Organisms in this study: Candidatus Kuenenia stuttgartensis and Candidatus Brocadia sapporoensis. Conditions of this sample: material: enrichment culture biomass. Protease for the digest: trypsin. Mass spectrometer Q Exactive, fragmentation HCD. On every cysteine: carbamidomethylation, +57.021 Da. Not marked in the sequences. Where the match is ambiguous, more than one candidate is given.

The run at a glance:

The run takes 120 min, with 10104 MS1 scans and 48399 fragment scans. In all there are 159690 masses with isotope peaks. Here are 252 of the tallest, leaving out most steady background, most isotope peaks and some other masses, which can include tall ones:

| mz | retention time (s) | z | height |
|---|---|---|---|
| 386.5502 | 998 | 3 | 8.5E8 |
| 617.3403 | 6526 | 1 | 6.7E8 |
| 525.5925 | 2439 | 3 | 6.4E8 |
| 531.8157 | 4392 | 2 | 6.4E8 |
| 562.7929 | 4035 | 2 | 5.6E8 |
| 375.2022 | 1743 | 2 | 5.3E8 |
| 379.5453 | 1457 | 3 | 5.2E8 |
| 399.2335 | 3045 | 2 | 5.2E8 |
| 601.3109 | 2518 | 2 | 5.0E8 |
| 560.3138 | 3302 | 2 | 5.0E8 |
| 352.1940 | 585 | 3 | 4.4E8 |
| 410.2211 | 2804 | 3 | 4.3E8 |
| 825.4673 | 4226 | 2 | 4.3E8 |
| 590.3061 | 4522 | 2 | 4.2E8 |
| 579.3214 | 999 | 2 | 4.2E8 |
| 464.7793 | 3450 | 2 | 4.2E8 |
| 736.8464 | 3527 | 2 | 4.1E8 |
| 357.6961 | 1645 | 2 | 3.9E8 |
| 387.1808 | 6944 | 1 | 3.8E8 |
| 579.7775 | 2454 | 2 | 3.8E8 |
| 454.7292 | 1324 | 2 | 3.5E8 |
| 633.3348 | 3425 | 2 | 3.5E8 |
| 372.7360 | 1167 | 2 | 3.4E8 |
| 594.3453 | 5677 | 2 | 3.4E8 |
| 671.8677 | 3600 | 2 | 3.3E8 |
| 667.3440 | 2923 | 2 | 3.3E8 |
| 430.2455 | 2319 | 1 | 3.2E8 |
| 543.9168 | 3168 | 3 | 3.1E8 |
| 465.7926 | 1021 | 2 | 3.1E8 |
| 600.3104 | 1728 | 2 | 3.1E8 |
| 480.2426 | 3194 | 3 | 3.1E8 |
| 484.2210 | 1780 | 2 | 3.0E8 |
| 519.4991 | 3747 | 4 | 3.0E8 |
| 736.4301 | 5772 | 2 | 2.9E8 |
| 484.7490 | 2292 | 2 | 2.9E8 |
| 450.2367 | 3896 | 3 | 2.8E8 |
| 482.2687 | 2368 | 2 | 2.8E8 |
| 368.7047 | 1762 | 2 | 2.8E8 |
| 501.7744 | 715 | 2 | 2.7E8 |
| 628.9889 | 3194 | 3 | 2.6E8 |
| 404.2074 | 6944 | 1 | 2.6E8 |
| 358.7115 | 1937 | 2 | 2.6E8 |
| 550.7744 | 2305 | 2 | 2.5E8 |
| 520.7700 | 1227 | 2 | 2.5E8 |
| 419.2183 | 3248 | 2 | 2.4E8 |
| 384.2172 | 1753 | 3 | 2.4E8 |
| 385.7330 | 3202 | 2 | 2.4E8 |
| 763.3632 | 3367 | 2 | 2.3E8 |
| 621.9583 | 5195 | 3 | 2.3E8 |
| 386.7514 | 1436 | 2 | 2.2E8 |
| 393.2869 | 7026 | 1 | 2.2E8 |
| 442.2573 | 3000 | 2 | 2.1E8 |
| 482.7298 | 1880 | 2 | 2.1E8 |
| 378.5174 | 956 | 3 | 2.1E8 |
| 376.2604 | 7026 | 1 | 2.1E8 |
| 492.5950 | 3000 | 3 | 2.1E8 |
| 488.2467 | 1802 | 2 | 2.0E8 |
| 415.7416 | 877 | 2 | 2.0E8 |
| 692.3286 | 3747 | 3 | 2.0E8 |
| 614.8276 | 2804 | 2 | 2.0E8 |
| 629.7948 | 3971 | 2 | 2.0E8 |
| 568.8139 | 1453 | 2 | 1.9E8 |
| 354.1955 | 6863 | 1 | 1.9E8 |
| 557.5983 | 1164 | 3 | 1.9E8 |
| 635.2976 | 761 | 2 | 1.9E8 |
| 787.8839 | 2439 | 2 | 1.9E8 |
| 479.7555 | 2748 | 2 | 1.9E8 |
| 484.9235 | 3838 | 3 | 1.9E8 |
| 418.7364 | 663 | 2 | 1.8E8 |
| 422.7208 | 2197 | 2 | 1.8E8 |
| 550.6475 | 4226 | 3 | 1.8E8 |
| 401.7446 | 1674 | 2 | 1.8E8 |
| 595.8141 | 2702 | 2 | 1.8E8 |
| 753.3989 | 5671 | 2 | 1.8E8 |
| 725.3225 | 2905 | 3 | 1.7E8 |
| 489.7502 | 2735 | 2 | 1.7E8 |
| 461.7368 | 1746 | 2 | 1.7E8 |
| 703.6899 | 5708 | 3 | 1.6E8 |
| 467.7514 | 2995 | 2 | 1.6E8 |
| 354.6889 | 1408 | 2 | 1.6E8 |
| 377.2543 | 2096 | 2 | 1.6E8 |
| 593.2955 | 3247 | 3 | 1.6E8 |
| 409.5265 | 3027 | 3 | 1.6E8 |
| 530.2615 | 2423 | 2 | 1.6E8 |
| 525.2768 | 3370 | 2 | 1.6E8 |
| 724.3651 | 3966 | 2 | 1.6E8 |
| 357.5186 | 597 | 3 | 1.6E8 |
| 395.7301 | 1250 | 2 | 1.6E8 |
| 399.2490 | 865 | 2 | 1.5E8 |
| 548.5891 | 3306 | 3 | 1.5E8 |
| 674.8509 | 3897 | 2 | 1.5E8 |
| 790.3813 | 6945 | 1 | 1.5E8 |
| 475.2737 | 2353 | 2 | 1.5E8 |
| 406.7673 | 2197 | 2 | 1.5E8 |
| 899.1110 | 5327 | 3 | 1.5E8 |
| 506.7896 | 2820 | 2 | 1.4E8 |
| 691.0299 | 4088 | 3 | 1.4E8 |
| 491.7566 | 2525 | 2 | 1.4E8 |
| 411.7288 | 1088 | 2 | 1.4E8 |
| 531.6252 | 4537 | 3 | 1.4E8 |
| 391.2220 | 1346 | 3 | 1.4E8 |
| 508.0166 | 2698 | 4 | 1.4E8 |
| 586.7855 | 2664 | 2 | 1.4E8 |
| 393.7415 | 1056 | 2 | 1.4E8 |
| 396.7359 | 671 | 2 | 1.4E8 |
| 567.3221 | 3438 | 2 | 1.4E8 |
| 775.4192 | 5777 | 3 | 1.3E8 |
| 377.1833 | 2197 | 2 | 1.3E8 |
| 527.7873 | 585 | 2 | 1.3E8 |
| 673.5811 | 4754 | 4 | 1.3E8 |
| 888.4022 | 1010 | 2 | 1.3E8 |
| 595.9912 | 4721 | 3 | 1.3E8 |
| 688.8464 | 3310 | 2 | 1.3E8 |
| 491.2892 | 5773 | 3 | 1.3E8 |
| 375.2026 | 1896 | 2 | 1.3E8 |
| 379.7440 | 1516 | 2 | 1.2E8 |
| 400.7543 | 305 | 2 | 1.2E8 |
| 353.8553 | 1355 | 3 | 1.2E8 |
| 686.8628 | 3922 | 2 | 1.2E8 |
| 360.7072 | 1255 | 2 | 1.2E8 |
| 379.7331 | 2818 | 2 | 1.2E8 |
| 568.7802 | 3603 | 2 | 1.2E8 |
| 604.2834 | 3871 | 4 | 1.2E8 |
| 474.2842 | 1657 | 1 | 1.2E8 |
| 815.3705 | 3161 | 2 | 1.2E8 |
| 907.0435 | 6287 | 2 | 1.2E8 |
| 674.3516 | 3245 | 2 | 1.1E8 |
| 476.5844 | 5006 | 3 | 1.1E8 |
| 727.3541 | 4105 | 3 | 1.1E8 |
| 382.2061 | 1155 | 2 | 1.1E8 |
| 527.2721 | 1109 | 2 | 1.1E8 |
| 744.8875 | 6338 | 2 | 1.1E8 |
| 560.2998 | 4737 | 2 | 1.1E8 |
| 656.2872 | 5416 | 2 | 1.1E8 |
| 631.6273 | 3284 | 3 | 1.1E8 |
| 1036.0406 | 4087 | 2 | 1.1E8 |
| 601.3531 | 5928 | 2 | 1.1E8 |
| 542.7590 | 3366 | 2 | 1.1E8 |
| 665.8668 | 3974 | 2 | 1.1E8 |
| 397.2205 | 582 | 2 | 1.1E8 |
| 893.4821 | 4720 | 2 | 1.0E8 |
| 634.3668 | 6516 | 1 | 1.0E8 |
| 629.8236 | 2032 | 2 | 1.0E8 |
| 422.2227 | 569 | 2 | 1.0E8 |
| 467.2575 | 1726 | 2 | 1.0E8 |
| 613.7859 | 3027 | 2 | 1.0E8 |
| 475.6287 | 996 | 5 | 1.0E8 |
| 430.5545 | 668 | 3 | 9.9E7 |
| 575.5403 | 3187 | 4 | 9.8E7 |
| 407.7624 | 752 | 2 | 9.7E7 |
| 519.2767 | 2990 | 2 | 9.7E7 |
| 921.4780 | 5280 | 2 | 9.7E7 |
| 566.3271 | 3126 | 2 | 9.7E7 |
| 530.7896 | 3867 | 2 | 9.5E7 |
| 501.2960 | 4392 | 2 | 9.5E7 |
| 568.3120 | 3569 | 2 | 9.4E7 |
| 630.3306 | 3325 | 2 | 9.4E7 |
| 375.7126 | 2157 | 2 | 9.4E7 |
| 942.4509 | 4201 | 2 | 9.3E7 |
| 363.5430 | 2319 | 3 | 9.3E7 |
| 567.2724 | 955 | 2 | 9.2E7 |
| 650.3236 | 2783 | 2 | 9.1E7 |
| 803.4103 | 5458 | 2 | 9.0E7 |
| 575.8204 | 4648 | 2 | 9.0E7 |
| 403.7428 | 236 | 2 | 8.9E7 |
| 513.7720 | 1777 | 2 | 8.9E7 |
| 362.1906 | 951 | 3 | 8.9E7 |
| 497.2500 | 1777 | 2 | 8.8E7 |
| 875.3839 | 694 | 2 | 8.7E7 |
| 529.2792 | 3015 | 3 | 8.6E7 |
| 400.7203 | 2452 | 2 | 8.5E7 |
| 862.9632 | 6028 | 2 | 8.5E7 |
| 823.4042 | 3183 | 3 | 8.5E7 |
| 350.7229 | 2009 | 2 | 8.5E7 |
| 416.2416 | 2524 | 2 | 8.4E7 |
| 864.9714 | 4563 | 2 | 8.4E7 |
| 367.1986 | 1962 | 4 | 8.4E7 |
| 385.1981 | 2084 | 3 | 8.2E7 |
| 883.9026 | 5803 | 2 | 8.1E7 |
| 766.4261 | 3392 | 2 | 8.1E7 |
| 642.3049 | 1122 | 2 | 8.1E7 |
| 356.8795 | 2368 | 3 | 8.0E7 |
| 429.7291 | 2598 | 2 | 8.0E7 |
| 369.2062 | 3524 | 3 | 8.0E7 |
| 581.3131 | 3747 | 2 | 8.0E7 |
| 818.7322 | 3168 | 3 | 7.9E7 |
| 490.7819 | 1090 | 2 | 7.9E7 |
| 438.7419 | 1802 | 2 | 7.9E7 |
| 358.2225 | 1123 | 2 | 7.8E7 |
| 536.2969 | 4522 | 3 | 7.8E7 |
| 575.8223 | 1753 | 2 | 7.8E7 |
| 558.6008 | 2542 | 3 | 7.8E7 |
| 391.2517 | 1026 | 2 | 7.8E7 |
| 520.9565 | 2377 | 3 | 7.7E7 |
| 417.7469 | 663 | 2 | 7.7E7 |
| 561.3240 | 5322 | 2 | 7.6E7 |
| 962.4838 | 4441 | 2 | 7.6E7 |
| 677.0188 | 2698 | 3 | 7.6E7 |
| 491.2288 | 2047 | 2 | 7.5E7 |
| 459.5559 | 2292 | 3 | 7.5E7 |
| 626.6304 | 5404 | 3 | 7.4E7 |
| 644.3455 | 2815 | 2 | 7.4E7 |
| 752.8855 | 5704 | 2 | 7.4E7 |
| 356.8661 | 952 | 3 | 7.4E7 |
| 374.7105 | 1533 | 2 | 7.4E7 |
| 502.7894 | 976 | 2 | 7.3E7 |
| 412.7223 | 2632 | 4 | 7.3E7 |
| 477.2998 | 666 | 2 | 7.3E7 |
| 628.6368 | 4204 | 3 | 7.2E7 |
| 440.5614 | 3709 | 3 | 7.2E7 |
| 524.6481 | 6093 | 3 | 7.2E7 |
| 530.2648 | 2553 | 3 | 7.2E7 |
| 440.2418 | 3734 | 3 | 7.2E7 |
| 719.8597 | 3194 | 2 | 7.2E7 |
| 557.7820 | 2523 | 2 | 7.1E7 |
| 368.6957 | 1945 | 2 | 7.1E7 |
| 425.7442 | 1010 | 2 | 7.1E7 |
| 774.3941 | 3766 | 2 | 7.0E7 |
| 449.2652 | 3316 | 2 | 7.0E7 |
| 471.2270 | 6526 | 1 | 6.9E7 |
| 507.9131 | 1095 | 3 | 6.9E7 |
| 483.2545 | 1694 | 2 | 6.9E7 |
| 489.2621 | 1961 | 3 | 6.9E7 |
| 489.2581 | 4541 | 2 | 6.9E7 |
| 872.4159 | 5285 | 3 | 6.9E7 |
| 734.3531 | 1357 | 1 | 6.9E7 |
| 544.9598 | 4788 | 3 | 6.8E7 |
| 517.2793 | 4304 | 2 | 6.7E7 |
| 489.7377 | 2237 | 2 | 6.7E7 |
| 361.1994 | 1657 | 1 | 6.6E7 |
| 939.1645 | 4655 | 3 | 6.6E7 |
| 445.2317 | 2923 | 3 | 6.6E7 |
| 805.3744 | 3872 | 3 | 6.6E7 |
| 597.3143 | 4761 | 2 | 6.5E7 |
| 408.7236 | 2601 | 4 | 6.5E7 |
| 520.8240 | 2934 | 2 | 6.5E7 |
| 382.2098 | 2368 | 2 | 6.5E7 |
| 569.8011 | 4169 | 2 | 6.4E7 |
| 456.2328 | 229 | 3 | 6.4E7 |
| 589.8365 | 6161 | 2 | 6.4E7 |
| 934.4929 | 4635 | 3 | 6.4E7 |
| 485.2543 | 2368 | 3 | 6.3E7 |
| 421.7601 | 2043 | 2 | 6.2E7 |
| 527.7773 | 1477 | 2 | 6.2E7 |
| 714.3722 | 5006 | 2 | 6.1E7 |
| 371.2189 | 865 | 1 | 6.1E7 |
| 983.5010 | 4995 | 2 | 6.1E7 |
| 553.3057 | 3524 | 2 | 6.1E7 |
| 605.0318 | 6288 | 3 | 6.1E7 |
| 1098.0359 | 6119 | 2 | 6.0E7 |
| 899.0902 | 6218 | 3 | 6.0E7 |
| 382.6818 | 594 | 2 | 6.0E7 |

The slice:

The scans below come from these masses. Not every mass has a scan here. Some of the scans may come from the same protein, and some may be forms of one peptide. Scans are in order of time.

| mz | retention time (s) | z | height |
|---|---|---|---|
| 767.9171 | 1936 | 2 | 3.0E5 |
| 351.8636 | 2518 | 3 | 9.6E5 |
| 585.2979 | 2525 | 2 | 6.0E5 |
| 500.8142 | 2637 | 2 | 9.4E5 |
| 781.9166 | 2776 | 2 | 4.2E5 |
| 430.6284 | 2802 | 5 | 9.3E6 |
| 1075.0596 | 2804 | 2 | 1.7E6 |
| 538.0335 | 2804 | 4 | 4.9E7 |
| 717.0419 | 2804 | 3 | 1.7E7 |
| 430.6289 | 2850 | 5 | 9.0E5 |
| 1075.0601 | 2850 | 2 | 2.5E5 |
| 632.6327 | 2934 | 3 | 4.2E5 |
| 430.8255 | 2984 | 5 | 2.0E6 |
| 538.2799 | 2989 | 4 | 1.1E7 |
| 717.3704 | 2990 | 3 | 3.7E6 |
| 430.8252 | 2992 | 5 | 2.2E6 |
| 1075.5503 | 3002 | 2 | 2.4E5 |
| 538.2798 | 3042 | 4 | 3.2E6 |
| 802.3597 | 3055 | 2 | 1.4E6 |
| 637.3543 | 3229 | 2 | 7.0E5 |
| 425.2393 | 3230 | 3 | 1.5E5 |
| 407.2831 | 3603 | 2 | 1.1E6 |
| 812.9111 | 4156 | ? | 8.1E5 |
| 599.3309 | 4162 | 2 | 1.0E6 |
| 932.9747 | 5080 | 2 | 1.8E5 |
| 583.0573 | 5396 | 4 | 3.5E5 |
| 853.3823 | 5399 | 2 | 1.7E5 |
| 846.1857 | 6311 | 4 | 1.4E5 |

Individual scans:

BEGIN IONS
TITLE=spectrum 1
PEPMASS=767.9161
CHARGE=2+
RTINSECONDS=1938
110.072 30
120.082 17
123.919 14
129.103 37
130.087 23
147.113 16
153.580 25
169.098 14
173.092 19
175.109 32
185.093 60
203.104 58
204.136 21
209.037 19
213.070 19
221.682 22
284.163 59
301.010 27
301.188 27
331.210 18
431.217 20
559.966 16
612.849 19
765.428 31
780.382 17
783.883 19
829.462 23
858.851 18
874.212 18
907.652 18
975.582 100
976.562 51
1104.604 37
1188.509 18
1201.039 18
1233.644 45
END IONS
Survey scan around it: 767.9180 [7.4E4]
Likeliest peptide: TTVEEPIHIRPDK, probability 0.99
Source protein: Nitrite oxidoreductase subunit B (narH, Q1PZD5, Kuenenia stuttgartiensis)
Marked peaks: 975.582 is y8 | 185.093 is b2-H2O | 284.163 is b3-H2O | 203.104 is b2 | 1233.644 is y10 | 129.103 is y1-H2O | 1104.604 is y9 | 175.109 is a2 | 765.428 is y6 | 110.072 is H immonium | 130.087 is y1-NH3 | 431.217 is b4 | 147.113 is y1

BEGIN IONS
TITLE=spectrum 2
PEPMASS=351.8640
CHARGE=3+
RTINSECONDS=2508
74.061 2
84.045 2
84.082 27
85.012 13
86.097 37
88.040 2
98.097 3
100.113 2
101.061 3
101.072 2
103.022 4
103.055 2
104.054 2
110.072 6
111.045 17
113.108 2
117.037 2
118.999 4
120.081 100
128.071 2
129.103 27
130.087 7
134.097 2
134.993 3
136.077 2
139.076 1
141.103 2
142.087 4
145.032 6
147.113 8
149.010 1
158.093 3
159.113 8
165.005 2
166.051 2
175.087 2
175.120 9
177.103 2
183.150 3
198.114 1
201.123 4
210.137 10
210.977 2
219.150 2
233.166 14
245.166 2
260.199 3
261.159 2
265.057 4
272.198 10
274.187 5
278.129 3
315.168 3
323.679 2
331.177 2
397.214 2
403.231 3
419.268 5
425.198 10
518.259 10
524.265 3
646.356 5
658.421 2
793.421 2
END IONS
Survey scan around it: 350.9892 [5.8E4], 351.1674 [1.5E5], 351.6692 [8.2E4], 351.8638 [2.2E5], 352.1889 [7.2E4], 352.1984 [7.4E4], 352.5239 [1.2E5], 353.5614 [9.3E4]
Likeliest peptide: FLFKDEVR, probability 0.99
Source protein: GMP synthase [glutamine-hydrolyzing] (guaA, Q1PX01, Kuenenia stuttgartiensis)
Marked peaks: 120.081 is F immonium | 86.097 is L/I immonium | 84.082 is K-NH3 immonium | 233.166 is a2 | 518.259 is y4 | 175.120 is y1 | 274.187 is y2 | 646.356 is y5 | 315.168 is y5-NH3++ | 403.231 is y3 | 158.093 is y1-NH3 | 88.040 is D immonium | 323.679 is y5++ | 793.421 is y6 | 397.214 is y6++ | 84.045 is E-H2O immonium | 261.159 is b2

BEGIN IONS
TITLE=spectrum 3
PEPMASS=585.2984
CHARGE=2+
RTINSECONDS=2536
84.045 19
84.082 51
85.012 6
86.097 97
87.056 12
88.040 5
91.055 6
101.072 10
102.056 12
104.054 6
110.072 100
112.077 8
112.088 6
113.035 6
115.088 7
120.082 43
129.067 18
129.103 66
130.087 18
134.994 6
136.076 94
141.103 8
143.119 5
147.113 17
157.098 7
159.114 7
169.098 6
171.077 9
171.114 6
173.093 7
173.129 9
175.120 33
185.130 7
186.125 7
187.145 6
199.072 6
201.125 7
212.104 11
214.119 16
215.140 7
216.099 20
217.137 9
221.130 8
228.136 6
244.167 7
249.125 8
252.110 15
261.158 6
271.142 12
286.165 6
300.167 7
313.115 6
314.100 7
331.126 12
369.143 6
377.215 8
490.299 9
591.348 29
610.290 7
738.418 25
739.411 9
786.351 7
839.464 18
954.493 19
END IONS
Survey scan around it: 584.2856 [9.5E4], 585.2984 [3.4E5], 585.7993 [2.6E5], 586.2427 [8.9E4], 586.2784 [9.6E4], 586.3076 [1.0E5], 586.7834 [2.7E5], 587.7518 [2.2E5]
Likeliest peptide: TNDTFTLTTR, probability 0.99
Source protein: Pyruvate kinase (pykF, Q1Q4I4, Kuenenia stuttgartiensis)
Marked peaks: 86.097 is L/I immonium | 120.082 is F immonium | 175.120 is y1 | 591.348 is y5 | 738.418 is y6 | 216.099 is b2 | 954.493 is y8 | 839.464 is y7 | 87.056 is N immonium | 331.126 is b3 | 490.299 is y4 | 377.215 is y3 | 314.100 is b3-NH3 | 313.115 is b3-H2O | 199.072 is b2-NH3 | 112.088 is R-NH3 immonium | 88.040 is D immonium

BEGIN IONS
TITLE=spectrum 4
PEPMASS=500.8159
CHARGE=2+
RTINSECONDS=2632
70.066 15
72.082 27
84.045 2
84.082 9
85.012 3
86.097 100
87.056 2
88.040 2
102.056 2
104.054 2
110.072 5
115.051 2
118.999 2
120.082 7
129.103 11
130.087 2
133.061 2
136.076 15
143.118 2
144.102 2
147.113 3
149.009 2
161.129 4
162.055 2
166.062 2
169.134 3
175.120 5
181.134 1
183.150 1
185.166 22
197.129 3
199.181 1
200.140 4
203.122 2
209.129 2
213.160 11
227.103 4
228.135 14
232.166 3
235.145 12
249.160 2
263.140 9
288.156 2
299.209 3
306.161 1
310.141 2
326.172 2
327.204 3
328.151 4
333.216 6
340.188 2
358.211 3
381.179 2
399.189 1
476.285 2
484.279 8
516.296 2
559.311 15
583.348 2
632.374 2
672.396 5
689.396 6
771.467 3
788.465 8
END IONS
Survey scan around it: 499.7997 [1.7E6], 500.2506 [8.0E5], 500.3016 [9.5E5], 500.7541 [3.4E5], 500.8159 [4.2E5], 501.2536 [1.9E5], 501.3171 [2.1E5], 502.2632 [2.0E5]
Likeliest peptide: VIVGGVLTSR, probability 0.98
Source protein: Pyruvate kinase (pykF, Q1Q4I4, Kuenenia stuttgartiensis)
Marked peaks: 86.097 is L/I immonium | 72.082 is V immonium | 185.166 is a2 | 213.160 is b2 | 788.465 is y8 | 689.396 is y7 | 175.120 is y1 | 327.204 is int IVGG | 87.056 is int GG-CO | 632.374 is y6 | 476.285 is y4 | 115.051 is int GG

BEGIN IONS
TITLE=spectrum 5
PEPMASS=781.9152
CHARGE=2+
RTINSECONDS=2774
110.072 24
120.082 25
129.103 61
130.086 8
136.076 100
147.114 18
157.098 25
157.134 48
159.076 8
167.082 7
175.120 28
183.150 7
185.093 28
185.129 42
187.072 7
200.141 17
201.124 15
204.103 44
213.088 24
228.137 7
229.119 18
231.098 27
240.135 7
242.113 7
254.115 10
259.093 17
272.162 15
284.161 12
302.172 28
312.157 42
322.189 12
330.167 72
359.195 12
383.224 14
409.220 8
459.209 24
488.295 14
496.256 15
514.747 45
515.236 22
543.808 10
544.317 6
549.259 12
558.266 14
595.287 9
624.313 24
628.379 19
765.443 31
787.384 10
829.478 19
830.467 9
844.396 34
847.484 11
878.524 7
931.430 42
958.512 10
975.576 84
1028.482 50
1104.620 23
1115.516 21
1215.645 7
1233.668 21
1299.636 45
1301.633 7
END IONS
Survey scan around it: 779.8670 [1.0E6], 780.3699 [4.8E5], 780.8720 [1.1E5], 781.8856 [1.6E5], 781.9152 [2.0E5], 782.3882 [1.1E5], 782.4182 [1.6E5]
Relative to scan 1, this peptide measures about 28.00 Da heavier. Recurring here: that scan's y1, y6, y8, y9 and y10. Moved by the same mass: that scan's b2 to 231.098, b4 to 459.209.
Likeliest peptide: (fo)-TTVEEPIHIRPDK, probability 0.85 / other, probability 0.15
Source protein: Nitrite oxidoreductase subunit B (narH, Q1PZD5, Kuenenia stuttgartiensis)
Marked peaks: 975.576 is y8 | 330.167 is b3 | 129.103 is y1-H2O | 312.157 is b3-H2O | 765.443 is y6 | 302.172 is a3 | 231.098 is b2 | 110.072 is H immonium | 459.209 is b4 | 213.088 is b2-H2O | 1104.620 is y9 | 1233.668 is y10 | 628.379 is y5 | 147.114 is y1 | 383.224 is y6++ | 488.295 is y8++ | 359.195 is y3 | 543.808 is y9-H2O++ | 130.086 is y1-NH3 | 1215.645 is y10-H2O | 878.524 is y7

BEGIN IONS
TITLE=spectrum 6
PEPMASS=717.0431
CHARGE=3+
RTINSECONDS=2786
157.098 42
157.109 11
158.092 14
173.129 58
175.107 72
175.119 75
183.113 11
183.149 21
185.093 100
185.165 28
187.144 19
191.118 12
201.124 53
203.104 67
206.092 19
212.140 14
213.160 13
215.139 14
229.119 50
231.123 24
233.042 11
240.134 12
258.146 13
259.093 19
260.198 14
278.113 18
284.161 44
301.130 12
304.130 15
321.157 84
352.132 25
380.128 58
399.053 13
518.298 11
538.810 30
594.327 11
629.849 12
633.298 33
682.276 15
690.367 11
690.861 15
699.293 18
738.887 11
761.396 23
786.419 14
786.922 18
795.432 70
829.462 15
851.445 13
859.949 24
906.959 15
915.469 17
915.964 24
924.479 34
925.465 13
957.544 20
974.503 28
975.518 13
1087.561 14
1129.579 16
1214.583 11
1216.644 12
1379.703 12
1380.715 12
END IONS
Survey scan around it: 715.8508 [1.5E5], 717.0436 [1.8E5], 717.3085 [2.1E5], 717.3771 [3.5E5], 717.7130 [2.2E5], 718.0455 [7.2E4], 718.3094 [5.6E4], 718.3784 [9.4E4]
Relative to scan 1, the neutral mass is about 614.29 Da heavier. The peaks in common include that scan's b2. Shifted by that mass: scan 1's y1 to 761.396 (y6 here), y6 to 1379.703 (y11 here).
Likeliest peptide: TTVEEPIHIRPDKHYNSI, probability 0.90
Source protein: Nitrite oxidoreductase subunit B (narH, Q1PZD5, Kuenenia stuttgartiensis)
Marked peaks: 185.093 is b2-H2O | 175.107 is a2 | 795.432 is y13++ | 203.104 is b2 | 201.124 is y2-H2O | 284.161 is b3-H2O | 924.479 is y15++ | 633.298 is y5 | 915.964 is y15-NH3++ | 859.949 is y14++ | 761.396 is y6 | 786.922 is y13-NH3++ | 915.469 is y15-H2O++ | 1129.579 is y9 | 786.419 is y13-H2O++ | 851.445 is y14-NH3++ | 1380.715 is y11 iso1 | 1379.703 is y11 | 690.367 is y11++

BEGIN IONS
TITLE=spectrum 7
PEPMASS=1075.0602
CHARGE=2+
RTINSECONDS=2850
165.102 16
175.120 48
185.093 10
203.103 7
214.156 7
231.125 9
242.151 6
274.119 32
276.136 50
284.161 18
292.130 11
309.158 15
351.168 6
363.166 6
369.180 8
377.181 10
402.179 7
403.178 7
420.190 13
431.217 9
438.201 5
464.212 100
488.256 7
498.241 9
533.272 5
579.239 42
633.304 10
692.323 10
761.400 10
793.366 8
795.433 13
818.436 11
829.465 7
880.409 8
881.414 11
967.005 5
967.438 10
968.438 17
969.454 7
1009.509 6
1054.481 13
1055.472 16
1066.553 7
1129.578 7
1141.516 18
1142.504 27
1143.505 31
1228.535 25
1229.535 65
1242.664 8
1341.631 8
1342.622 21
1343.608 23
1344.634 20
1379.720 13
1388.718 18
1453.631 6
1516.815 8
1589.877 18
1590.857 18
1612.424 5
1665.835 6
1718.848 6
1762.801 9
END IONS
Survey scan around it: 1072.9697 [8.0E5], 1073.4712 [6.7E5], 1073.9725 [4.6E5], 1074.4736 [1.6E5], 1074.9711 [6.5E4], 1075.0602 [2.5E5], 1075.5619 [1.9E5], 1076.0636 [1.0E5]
The same neutral mass as scan 6, in a different charge state. The peaks in common include scan 6's b2, y5, y6, y9, y11 and y13++.
Likeliest peptide: TTVEEPIHIRPDKHYNSI, probability 0.99
Source protein: Nitrite oxidoreductase subunit B (narH, Q1PZD5, Kuenenia stuttgartiensis)
Marked peaks: 1388.718 is b12 | 284.161 is b3-H2O | 1379.720 is y11 | 795.433 is y13++ | 818.436 is b14-H2O++ | 761.400 is y6 | 633.304 is y5 | 185.093 is b2-H2O | 431.217 is b4 | 1242.664 is y10 | 1516.815 is b13 | 1066.553 is precursor-NH3++ | 203.103 is b2 | 1129.578 is y9 | 1009.509 is b17++

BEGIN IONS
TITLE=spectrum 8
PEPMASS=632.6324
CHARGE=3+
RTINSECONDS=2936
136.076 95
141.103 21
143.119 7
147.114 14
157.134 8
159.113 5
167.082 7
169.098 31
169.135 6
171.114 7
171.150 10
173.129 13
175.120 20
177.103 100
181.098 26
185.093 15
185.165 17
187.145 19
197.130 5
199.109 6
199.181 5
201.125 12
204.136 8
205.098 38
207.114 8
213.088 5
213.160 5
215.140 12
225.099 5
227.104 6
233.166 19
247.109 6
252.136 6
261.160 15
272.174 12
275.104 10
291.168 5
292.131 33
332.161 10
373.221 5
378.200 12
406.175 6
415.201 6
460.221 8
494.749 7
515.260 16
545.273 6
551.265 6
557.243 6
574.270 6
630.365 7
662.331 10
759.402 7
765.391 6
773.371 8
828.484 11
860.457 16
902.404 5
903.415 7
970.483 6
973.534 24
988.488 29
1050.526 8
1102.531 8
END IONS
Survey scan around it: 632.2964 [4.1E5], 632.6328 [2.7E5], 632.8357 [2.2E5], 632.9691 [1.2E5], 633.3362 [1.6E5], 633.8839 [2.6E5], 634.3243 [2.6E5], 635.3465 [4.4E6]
Likeliest peptide: GFEPAYQNPTQFHSSGK picked at isotope +1, probability 0.99
Source protein: 1-deoxy-D-xylulose-5-phosphate synthase (dxs, Q1PV54, Kuenenia stuttgartiensis)
Marked peaks: 177.103 is a2 | 136.076 is Y immonium | 205.098 is b2 | 988.488 is y9 | 515.260 is y5 | 147.114 is y1 | 378.200 is y4 | 662.331 is y6 | 332.161 is int PAY | 460.221 is int PAYQ | 204.136 is y2 | 1102.531 is y10 | 494.749 is y9++ | 970.483 is y9-H2O | 574.270 is int PAYQN | 406.175 is int YQN | 291.168 is y3

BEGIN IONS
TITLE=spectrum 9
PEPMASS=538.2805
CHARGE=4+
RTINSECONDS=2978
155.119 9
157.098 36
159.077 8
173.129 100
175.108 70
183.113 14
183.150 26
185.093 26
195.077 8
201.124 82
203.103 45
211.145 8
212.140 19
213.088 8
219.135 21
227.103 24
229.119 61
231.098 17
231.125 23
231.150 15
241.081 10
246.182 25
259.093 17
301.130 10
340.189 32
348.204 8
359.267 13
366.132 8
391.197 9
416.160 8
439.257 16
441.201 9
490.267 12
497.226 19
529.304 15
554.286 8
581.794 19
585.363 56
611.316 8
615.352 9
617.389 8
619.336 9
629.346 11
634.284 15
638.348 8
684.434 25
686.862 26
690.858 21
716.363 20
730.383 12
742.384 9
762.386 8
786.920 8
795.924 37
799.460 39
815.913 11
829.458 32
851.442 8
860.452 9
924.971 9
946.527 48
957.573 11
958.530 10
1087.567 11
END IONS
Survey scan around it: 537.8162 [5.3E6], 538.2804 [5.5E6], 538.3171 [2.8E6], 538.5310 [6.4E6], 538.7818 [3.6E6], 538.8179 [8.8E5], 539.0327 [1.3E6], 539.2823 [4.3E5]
Compared with scan 6, this peptide measures about 0.99 Da heavier. Shared peaks include that scan's b2. Shifted by that mass, divided by the ion's charge: scan 6's y5 to 634.284, y6 to 762.386, y11++ to 690.858, y13++ to 795.924, y14++ to 860.452.
Likeliest peptide: TTVEEPIHIRPDKHYN(deam)SI, probability 0.95
Source protein: Nitrite oxidoreductase subunit B (narH, Q1PZD5, Kuenenia stuttgartiensis)
Marked peaks: 201.124 is y2-H2O | 175.108 is a2 | 203.103 is b2 | 795.924 is y13++ | 340.189 is int EPI | 185.093 is b2-H2O | 219.135 is y2 | 690.858 is y11++ | 497.226 is y4 | 634.284 is y5 | 924.971 is y15++ | 860.452 is y14++ | 762.386 is y6 | 617.389 is int PIHIR | 416.160 is int HYN(deam) | 366.132 is int YN(deam)S | 786.920 is y13-H2O++ | 851.442 is y14-H2O++ | 348.204 is int PIH

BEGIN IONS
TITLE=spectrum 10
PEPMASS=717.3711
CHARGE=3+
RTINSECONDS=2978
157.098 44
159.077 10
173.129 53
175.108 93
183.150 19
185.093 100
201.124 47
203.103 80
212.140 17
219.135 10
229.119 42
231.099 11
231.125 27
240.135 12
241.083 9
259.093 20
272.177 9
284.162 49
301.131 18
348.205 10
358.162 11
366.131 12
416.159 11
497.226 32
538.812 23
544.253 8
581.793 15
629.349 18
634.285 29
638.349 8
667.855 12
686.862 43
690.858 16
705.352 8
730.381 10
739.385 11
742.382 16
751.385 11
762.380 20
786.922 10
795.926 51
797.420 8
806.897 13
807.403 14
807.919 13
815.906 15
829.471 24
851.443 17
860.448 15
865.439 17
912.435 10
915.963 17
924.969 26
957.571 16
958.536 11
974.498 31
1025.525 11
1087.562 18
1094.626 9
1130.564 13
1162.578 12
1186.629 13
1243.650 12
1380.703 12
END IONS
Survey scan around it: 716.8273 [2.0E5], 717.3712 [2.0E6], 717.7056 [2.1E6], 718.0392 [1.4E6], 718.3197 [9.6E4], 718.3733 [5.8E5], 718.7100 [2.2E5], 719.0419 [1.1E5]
Same neutral mass as scan 9, at another charge and at about the same time. Shared peaks include scan 9's y2, y4, y5, y6, y11++, y13++, y14++ and y15++.
Likeliest peptide: TTVEEPIHIRPDKHYN(deam)SI, probability 0.95
Source protein: Nitrite oxidoreductase subunit B (narH, Q1PZD5, Kuenenia stuttgartiensis)
Marked peaks: 185.093 is b2-H2O | 175.108 is a2 | 203.103 is b2 | 795.926 is y13++ | 284.162 is b3-H2O | 201.124 is y2-H2O | 229.119 is int VE | 497.226 is y4 | 974.498 is y16++ | 634.285 is y5 | 924.969 is y15++ | 762.380 is y6 | 259.093 is int EE | 301.131 is int HY | 851.443 is y14-H2O++ | 915.963 is y15-H2O++ | 690.858 is y11++ | 860.448 is y14++ | 1130.564 is y9 | 1243.650 is y10 | 366.131 is int YN(deam)S | 1380.703 is y11 | 416.159 is int HYN(deam) | 358.162 is int VEE | 231.099 is int EE-CO | 219.135 is y2 | 348.205 is int PIH | 786.922 is y13-H2O++ | 241.083 is int EE-H2O | 544.253 is int DKHY

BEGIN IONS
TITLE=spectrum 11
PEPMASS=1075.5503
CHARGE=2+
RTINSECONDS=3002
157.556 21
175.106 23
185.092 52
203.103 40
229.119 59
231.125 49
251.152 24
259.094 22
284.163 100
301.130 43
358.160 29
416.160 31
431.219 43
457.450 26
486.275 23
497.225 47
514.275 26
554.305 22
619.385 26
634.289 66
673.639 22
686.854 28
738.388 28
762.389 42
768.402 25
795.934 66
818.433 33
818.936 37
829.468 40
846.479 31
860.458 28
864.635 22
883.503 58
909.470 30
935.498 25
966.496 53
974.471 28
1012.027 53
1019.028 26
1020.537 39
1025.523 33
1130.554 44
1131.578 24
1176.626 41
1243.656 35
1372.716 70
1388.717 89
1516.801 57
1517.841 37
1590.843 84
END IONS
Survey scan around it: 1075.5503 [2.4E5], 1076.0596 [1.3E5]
Same neutral mass as scan 10, in a different charge state and at about the same time. Shared peaks include that scan's b2, y4, y5, y6, y9, y10, y13++ and y14++.
Likeliest peptide: TTVEEPIHIRPDKHYN(deam)SI, probability 0.70 / other, probability 0.30
Source protein: Nitrite oxidoreductase subunit B (narH, Q1PZD5, Kuenenia stuttgartiensis), if the peptide is right
Marked peaks: 284.163 is b3-H2O | 1388.717 is b12 | 1590.843 is y13 | 634.289 is y5 | 795.934 is y13++ | 229.119 is int VE | 1516.801 is b13 | 966.496 is b16++ | 185.092 is b2-H2O | 497.225 is y4 | 1130.554 is y9 | 431.219 is b4 | 301.130 is int HY | 762.389 is y6 | 1176.626 is b10 | 203.103 is b2 | 1020.537 is b9 | 818.936 is b14-NH3++ | 1243.656 is y10 | 818.433 is b14-H2O++ | 416.160 is int HYN(deam) | 358.160 is int VEE | 860.458 is y14++ | 738.388 is y12-H2O++ | 974.471 is y8 | 251.152 is int IH | 175.106 is a2 | 259.094 is int EE

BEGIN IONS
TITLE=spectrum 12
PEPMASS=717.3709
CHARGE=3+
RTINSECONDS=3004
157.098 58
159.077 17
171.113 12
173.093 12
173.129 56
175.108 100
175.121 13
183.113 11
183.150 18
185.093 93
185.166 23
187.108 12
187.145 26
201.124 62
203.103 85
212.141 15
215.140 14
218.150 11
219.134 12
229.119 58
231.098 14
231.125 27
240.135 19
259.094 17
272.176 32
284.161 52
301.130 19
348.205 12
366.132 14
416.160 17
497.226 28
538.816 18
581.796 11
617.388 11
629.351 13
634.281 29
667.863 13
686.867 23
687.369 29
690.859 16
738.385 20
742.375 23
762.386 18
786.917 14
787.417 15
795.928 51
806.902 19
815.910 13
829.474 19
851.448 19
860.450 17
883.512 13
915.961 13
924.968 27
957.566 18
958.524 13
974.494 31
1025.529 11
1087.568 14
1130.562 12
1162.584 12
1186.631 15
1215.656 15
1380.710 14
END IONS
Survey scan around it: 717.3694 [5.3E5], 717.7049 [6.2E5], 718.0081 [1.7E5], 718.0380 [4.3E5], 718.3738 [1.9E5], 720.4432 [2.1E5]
The same precursor as scan 10 and at about the same time. The peaks in common include that scan's y6, y9, y11, y11++, y13++, y14++, y15++ and y16++.
Likeliest peptide: TTVEEPIHIRPDKHYN(deam)SI, probability 0.95
Source protein: Nitrite oxidoreductase subunit B (narH, Q1PZD5, Kuenenia stuttgartiensis)
Marked peaks: 175.108 is a2 | 185.093 is b2-H2O | 203.103 is b2 | 201.124 is y2-H2O | 229.119 is int VE | 284.161 is b3-H2O | 795.928 is y13++ | 974.494 is y16++ | 634.281 is y5 | 497.226 is y4 | 924.968 is y15++ | 738.385 is y12-H2O++ | 301.130 is int HY | 851.448 is y14-H2O++ | 762.386 is y6 | 416.160 is int HYN(deam) | 259.094 is int EE | 860.450 is y14++ | 690.859 is y11++ | 787.417 is y13-NH3++ | 231.098 is int EE-CO | 786.917 is y13-H2O++ | 366.132 is int YN(deam)S | 1380.710 is y11 | 915.961 is y15-H2O++ | 348.205 is int PIH | 219.134 is y2 | 1130.562 is y9 | 617.388 is int PIHIR

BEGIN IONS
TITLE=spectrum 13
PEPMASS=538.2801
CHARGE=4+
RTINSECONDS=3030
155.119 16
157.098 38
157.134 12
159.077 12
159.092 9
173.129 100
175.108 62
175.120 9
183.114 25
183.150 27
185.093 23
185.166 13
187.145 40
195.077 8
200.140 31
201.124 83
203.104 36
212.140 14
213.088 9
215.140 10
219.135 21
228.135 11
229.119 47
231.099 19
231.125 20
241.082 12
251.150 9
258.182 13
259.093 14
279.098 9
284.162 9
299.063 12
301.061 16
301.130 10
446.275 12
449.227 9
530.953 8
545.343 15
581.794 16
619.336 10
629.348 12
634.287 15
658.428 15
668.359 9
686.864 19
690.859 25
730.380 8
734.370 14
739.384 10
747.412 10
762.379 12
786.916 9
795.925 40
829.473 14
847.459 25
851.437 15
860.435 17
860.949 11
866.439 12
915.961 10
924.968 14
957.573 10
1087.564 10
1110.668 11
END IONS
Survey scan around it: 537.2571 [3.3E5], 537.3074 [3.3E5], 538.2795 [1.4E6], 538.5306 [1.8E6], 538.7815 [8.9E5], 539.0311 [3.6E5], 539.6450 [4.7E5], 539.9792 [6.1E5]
Same neutral mass as scan 10, at another charge. The peaks in common include that scan's b2, y2, y5, y6, y11++, y13++ and y15++.
Likeliest peptide: TTVEEPIHIRPDKHYN(deam)SI, probability 0.85 / other, probability 0.15
Source protein: Nitrite oxidoreductase subunit B (narH, Q1PZD5, Kuenenia stuttgartiensis)
Marked peaks: 201.124 is y2-H2O | 175.108 is a2 | 795.925 is y13++ | 203.104 is b2 | 690.859 is y11++ | 185.093 is b2-H2O | 219.135 is y2 | 851.437 is y14-H2O++ | 634.287 is y5 | 924.968 is y15++ | 762.379 is y6 | 915.961 is y15-H2O++ | 786.916 is y13-H2O++ | 284.162 is b3-H2O | 530.953 is y13+++

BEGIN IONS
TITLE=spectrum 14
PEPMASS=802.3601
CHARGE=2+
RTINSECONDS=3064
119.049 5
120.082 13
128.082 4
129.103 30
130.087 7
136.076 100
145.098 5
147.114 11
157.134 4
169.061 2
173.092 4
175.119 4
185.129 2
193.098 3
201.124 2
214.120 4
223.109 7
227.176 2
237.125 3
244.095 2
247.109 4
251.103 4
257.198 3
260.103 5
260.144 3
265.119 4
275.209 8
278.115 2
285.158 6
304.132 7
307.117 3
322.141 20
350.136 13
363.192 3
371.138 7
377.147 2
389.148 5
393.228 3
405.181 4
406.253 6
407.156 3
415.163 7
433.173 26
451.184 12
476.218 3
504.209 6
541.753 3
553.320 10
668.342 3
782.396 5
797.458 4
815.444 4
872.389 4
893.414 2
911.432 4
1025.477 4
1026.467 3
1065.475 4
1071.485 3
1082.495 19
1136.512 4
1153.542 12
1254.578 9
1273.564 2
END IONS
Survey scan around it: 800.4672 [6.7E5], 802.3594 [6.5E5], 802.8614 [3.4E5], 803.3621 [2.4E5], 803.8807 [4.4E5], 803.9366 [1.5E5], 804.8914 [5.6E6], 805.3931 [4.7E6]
Likeliest peptide: unidentified

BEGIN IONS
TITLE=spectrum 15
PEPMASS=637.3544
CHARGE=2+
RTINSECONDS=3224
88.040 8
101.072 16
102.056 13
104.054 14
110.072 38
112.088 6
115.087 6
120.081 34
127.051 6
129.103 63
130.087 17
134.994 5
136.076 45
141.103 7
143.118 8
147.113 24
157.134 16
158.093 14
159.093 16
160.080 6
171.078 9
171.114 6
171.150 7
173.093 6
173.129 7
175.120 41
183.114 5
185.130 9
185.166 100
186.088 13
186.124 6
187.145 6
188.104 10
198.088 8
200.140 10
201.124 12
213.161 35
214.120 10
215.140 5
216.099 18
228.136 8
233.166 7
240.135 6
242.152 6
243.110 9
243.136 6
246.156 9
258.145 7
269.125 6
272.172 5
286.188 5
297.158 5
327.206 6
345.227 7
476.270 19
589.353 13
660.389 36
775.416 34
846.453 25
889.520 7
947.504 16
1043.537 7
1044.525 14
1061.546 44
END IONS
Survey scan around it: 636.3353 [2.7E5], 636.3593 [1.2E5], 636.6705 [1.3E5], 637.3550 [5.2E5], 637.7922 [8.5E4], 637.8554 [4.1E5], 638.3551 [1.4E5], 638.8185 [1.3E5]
Likeliest peptide: IVNTADAIMVAR, probability 0.99
Source protein: Pyruvate kinase (pykF, Q1Q4I4, Kuenenia stuttgartiensis)
Marked peaks: 185.166 is a2 | 1061.546 is y10 | 175.120 is y1 | 660.389 is y6 | 213.161 is b2 | 775.416 is y7 | 846.453 is y8 | 476.270 is y4 | 216.099 is int NT | 947.504 is y9 | 157.134 is int AI-CO | 158.093 is y1-NH3 | 104.054 is M immonium | 1044.525 is y10-NH3 | 589.353 is y5 | 188.104 is int NT-CO | 214.120 is int VN | 185.130 is int AI | 246.156 is y2 | 88.040 is D immonium | 198.088 is int NT-H2O | 143.118 is int VA-CO | 345.227 is y3 | 1043.537 is y10-H2O | 171.114 is int VA | 327.206 is b3 | 186.124 is int VN-CO | 173.093 is int TA | 112.088 is R-NH3 immonium

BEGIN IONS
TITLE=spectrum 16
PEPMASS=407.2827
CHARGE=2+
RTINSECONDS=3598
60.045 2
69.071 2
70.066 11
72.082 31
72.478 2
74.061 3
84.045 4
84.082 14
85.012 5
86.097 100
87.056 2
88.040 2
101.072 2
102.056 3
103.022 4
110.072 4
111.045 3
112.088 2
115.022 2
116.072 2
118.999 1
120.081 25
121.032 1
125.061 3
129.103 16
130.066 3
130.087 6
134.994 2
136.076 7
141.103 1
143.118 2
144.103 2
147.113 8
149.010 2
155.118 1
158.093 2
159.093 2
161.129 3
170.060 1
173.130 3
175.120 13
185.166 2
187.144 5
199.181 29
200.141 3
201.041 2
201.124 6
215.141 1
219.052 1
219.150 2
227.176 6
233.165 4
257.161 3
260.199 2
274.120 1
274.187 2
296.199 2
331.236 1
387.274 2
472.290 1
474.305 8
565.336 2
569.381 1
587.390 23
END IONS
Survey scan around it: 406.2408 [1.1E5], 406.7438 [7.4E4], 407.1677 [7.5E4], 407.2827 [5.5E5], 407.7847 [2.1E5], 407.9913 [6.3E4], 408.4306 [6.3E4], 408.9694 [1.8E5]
Likeliest peptide: LILSLVR, probability 0.98
Source protein: 1-deoxy-D-xylulose-5-phosphate synthase (dxs, Q1PV54, Kuenenia stuttgartiensis)
Marked peaks: 86.097 is L/I immonium | 72.082 is V immonium | 199.181 is a2 | 587.390 is y5 | 175.120 is y1 | 474.305 is y4 | 227.176 is b2 | 201.124 is int LS | 173.130 is int LS-CO | 257.161 is y2-NH3 | 158.093 is y1-NH3 | 60.045 is S immonium | 112.088 is R-NH3 immonium | 274.187 is y2 | 387.274 is y3 | 569.381 is y5-H2O

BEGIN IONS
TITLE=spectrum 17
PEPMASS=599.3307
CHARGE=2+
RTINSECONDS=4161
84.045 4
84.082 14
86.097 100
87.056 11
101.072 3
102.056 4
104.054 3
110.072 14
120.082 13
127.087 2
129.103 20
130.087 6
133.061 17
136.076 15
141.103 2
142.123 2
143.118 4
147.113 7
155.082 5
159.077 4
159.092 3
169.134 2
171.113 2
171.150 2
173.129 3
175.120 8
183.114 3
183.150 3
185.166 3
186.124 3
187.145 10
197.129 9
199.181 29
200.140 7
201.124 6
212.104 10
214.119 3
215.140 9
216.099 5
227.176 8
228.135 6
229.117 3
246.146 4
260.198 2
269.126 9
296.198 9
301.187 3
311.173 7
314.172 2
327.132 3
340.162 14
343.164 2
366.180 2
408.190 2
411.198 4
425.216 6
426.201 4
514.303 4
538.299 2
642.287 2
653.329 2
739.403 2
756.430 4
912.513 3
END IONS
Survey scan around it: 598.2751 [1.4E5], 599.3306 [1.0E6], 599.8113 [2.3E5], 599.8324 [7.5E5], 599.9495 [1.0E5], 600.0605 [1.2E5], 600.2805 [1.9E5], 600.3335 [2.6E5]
Likeliest peptide: GDLGVEIPLER, probability 0.50 / other, probability 0.50
Source protein: Pyruvate kinase (pykF, Q1Q4I4, Kuenenia stuttgartiensis), if the peptide is right
Marked peaks: 86.097 is L/I immonium | 175.120 is y1 | 84.045 is E-H2O immonium | 756.430 is y6 | 102.056 is E immonium | 514.303 is y4 | 912.513 is y8 | 739.403 is y6-NH3 | 343.164 is b4

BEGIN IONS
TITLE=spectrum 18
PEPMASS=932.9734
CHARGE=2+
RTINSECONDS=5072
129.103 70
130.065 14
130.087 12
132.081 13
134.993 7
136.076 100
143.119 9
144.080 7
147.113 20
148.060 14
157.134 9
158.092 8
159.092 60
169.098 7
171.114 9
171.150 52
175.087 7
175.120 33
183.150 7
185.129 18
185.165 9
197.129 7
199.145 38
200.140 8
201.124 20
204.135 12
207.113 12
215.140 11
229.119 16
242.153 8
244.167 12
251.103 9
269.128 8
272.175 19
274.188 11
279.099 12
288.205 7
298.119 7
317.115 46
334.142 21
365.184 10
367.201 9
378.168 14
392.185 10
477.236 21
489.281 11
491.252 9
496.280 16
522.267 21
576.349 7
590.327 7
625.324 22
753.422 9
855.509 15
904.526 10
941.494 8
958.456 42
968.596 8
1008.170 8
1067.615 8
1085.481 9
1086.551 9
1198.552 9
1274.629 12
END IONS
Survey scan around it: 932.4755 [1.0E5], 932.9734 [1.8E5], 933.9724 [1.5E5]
Likeliest peptide: VVYDISTKPPSTIEWE picked at isotope +1, probability 0.80 / other, probability 0.20
Source protein: GMP synthase [glutamine-hydrolyzing] (guaA, Q1PX01, Kuenenia stuttgartiensis), if the peptide is right
Marked peaks: 136.076 is Y immonium | 159.092 is W immonium | 171.150 is a2 | 958.456 is y8 | 199.145 is b2 | 625.324 is int PPSTIE | 334.142 is y2 | 477.236 is b4 | 496.280 is int PPSTI | 148.060 is y1 | 378.168 is int VYD | 1274.629 is y11 | 392.185 is int YDI | 1086.551 is y9 | 491.252 is int VYDI | 590.327 is b5

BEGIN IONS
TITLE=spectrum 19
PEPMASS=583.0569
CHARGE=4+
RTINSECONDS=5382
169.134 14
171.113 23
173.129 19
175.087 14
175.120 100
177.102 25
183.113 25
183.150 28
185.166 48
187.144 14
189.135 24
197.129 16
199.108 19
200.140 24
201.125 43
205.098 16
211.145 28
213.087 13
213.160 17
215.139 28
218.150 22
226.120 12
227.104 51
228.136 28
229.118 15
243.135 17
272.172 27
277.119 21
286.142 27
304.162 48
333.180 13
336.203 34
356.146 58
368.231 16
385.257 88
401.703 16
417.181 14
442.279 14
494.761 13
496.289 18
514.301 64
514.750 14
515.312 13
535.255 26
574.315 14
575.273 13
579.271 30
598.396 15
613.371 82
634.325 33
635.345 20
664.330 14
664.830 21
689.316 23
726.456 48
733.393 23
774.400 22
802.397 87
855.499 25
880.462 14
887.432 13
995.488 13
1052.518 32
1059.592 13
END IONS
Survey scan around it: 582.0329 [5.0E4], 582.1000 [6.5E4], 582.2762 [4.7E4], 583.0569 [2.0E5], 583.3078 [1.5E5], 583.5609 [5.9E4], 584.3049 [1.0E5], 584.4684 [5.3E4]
Likeliest peptide: SHHNVGGLPEELGFELVEPLR, probability 0.99
Source protein: GMP synthase [glutamine-hydrolyzing] (guaA, Q1PX01, Kuenenia stuttgartiensis)
Marked peaks: 175.120 is y1 | 385.257 is y3 | 802.397 is b8 | 613.371 is y5 | 514.301 is y4 | 356.146 is int PEE | 726.456 is y6 | 579.271 is b11++ | 228.136 is int GGL | 535.255 is b15+++ | 855.499 is y7 | 689.316 is b7 | 774.400 is a8 | 664.830 is b13++ iso1 | 496.289 is y4-H2O | 401.703 is b8++ | 368.231 is y3-NH3 | 664.330 is b13++ | 514.750 is b10++ | 1059.592 is y9 | 575.273 is b5

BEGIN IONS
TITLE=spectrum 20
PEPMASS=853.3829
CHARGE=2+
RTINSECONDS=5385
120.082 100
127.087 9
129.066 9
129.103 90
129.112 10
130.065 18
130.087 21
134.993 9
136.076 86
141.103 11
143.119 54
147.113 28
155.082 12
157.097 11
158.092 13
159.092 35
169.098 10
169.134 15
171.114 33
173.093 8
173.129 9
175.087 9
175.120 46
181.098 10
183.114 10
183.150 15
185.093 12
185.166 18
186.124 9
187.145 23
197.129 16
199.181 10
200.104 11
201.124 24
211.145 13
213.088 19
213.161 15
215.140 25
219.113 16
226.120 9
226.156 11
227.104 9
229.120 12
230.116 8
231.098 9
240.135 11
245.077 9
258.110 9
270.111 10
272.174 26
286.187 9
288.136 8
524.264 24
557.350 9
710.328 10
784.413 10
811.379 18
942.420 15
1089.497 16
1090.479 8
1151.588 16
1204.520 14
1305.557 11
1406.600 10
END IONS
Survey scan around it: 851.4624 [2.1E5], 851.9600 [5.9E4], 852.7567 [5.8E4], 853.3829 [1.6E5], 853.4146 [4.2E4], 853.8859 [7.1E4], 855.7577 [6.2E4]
Likeliest peptide: AVETTDFMTADWYR, probability 0.99
Source protein: GMP synthase [glutamine-hydrolyzing] (guaA, Q1PX01, Kuenenia stuttgartiensis)
Marked peaks: 120.082 is F immonium | 136.076 is Y immonium | 143.119 is a2 | 175.120 is y1 | 159.092 is W immonium | 171.114 is b2 | 524.264 is y3 | 201.124 is int VE-CO | 213.088 is int ET-H2O | 811.379 is y6 | 1089.497 is y8 | 942.420 is y7 | 1204.520 is y9 | 158.092 is y1-NH3 | 155.082 is int TA-H2O | 229.120 is int VE | 1305.557 is y10 | 710.328 is y5 | 1406.600 is y11 | 231.098 is int ET | 173.093 is int TA

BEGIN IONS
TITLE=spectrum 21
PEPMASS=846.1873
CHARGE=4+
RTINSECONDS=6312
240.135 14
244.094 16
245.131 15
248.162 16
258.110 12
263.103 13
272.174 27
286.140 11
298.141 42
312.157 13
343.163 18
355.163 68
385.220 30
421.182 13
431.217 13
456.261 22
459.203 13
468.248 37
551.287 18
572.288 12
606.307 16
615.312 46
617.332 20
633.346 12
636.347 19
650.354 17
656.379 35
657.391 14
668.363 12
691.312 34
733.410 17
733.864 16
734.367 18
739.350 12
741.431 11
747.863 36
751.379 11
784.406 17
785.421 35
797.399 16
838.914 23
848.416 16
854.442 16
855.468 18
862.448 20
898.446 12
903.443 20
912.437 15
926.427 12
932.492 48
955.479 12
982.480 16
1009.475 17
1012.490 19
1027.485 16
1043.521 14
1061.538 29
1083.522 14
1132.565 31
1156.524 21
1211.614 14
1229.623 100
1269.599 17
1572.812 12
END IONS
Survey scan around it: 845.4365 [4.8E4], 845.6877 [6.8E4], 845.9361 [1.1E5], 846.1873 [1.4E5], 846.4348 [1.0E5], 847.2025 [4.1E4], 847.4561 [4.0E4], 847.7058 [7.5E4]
Likeliest peptide: TLPQEITVWMSHGDIVTELPAEFESLAHTK picked at isotope +2, probability 0.85 / other, probability 0.15
Source protein: GMP synthase [glutamine-hydrolyzing] (guaA, Q1PX01, Kuenenia stuttgartiensis)
Marked peaks: 1229.623 is y11 | 355.163 is int PQE | 932.492 is y8 | 615.312 is y11++ | 298.141 is int PAE | 468.248 is int LPQE | 785.421 is y7 | 656.379 is y6 | 1132.565 is y10 | 385.220 is y3 | 1061.538 is y9 | 456.261 is y4 | 551.287 is b5-H2O | 1269.599 is b11-NH3 | 248.162 is y2 | 606.307 is y11-H2O++ | 1043.521 is y9-H2O | 1211.614 is y11-H2O | 1572.812 is y14 | 668.363 is int PQEITV | 286.140 is int GDI

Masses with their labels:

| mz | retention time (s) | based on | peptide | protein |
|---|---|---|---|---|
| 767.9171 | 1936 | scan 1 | TTVEEPIHIRPDK | narH |
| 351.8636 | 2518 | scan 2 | FLFKDEVR | guaA |
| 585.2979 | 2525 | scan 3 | TNDTFTLTTR | pykF |
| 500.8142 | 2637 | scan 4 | VIVGGVLTSR | pykF |
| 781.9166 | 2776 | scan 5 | (fo)-TTVEEPIHIRPDK | narH |
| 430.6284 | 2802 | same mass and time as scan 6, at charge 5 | TTVEEPIHIRPDKHYNSI | narH |
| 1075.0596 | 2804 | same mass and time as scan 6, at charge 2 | TTVEEPIHIRPDKHYNSI | narH |
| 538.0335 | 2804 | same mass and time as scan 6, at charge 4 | TTVEEPIHIRPDKHYNSI | narH |
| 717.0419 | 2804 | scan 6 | TTVEEPIHIRPDKHYNSI | narH |
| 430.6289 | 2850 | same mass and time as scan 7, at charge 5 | TTVEEPIHIRPDKHYNSI | narH |
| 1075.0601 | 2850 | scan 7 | TTVEEPIHIRPDKHYNSI | narH |
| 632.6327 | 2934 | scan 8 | GFEPAYQNPTQFHSSGK picked at isotope +1 | dxs |
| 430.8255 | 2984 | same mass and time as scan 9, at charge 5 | TTVEEPIHIRPDKHYN(deam)SI | narH |
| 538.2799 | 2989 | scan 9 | TTVEEPIHIRPDKHYN(deam)SI | narH |
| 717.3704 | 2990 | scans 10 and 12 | TTVEEPIHIRPDKHYN(deam)SI | narH |
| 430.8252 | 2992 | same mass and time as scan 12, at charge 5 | TTVEEPIHIRPDKHYN(deam)SI | narH |
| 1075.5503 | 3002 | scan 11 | TTVEEPIHIRPDKHYN(deam)SI (uncertain) | narH, if the peptide is right |
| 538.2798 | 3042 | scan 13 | TTVEEPIHIRPDKHYN(deam)SI | narH |
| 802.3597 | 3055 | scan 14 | unassigned | - |
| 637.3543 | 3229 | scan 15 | IVNTADAIMVAR | pykF |
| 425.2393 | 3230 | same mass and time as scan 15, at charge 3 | IVNTADAIMVAR | pykF |
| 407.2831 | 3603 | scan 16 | LILSLVR | dxs |
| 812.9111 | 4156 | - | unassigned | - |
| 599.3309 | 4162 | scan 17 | GDLGVEIPLER (uncertain) | pykF, if the peptide is right |
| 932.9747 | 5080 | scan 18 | VVYDISTKPPSTIEWE picked at isotope +1 (uncertain) | guaA, if the peptide is right |
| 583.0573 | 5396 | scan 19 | SHHNVGGLPEELGFELVEPLR | guaA |
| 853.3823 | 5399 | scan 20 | AVETTDFMTADWYR | guaA |
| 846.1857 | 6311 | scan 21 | TLPQEITVWMSHGDIVTELPAEFESLAHTK picked at isotope +2 | guaA |

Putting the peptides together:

- Scans 1, 5, 6, 7, 9, 10, 12 and 13: 2 peptides of Nitrite oxidoreductase subunit B (narH, Q1PZD5, Kuenenia stuttgartiensis). These scans cover residues 393-410 of its 410 residues. Scan 11 may belong here too.
- Scans 2, 19, 20 and 21: 4 peptides of GMP synthase [glutamine-hydrolyzing] (guaA, Q1PX01, Kuenenia stuttgartiensis). These scans cover residues 123-152, 348-376 and 465-478 of its 516 residues. Scan 18 may belong here too.
- Scans 3, 4 and 15: 3 peptides of Pyruvate kinase (pykF, Q1Q4I4, Kuenenia stuttgartiensis). These scans cover residues 89-98, 147-156 and 233-244 of its 472 residues. Scan 17 may belong here too.
- Scans 8 and 16: 2 peptides of 1-deoxy-D-xylulose-5-phosphate synthase (dxs, Q1PV54, Kuenenia stuttgartiensis). These scans cover residues 285-301 and 547-553 of its 644 residues.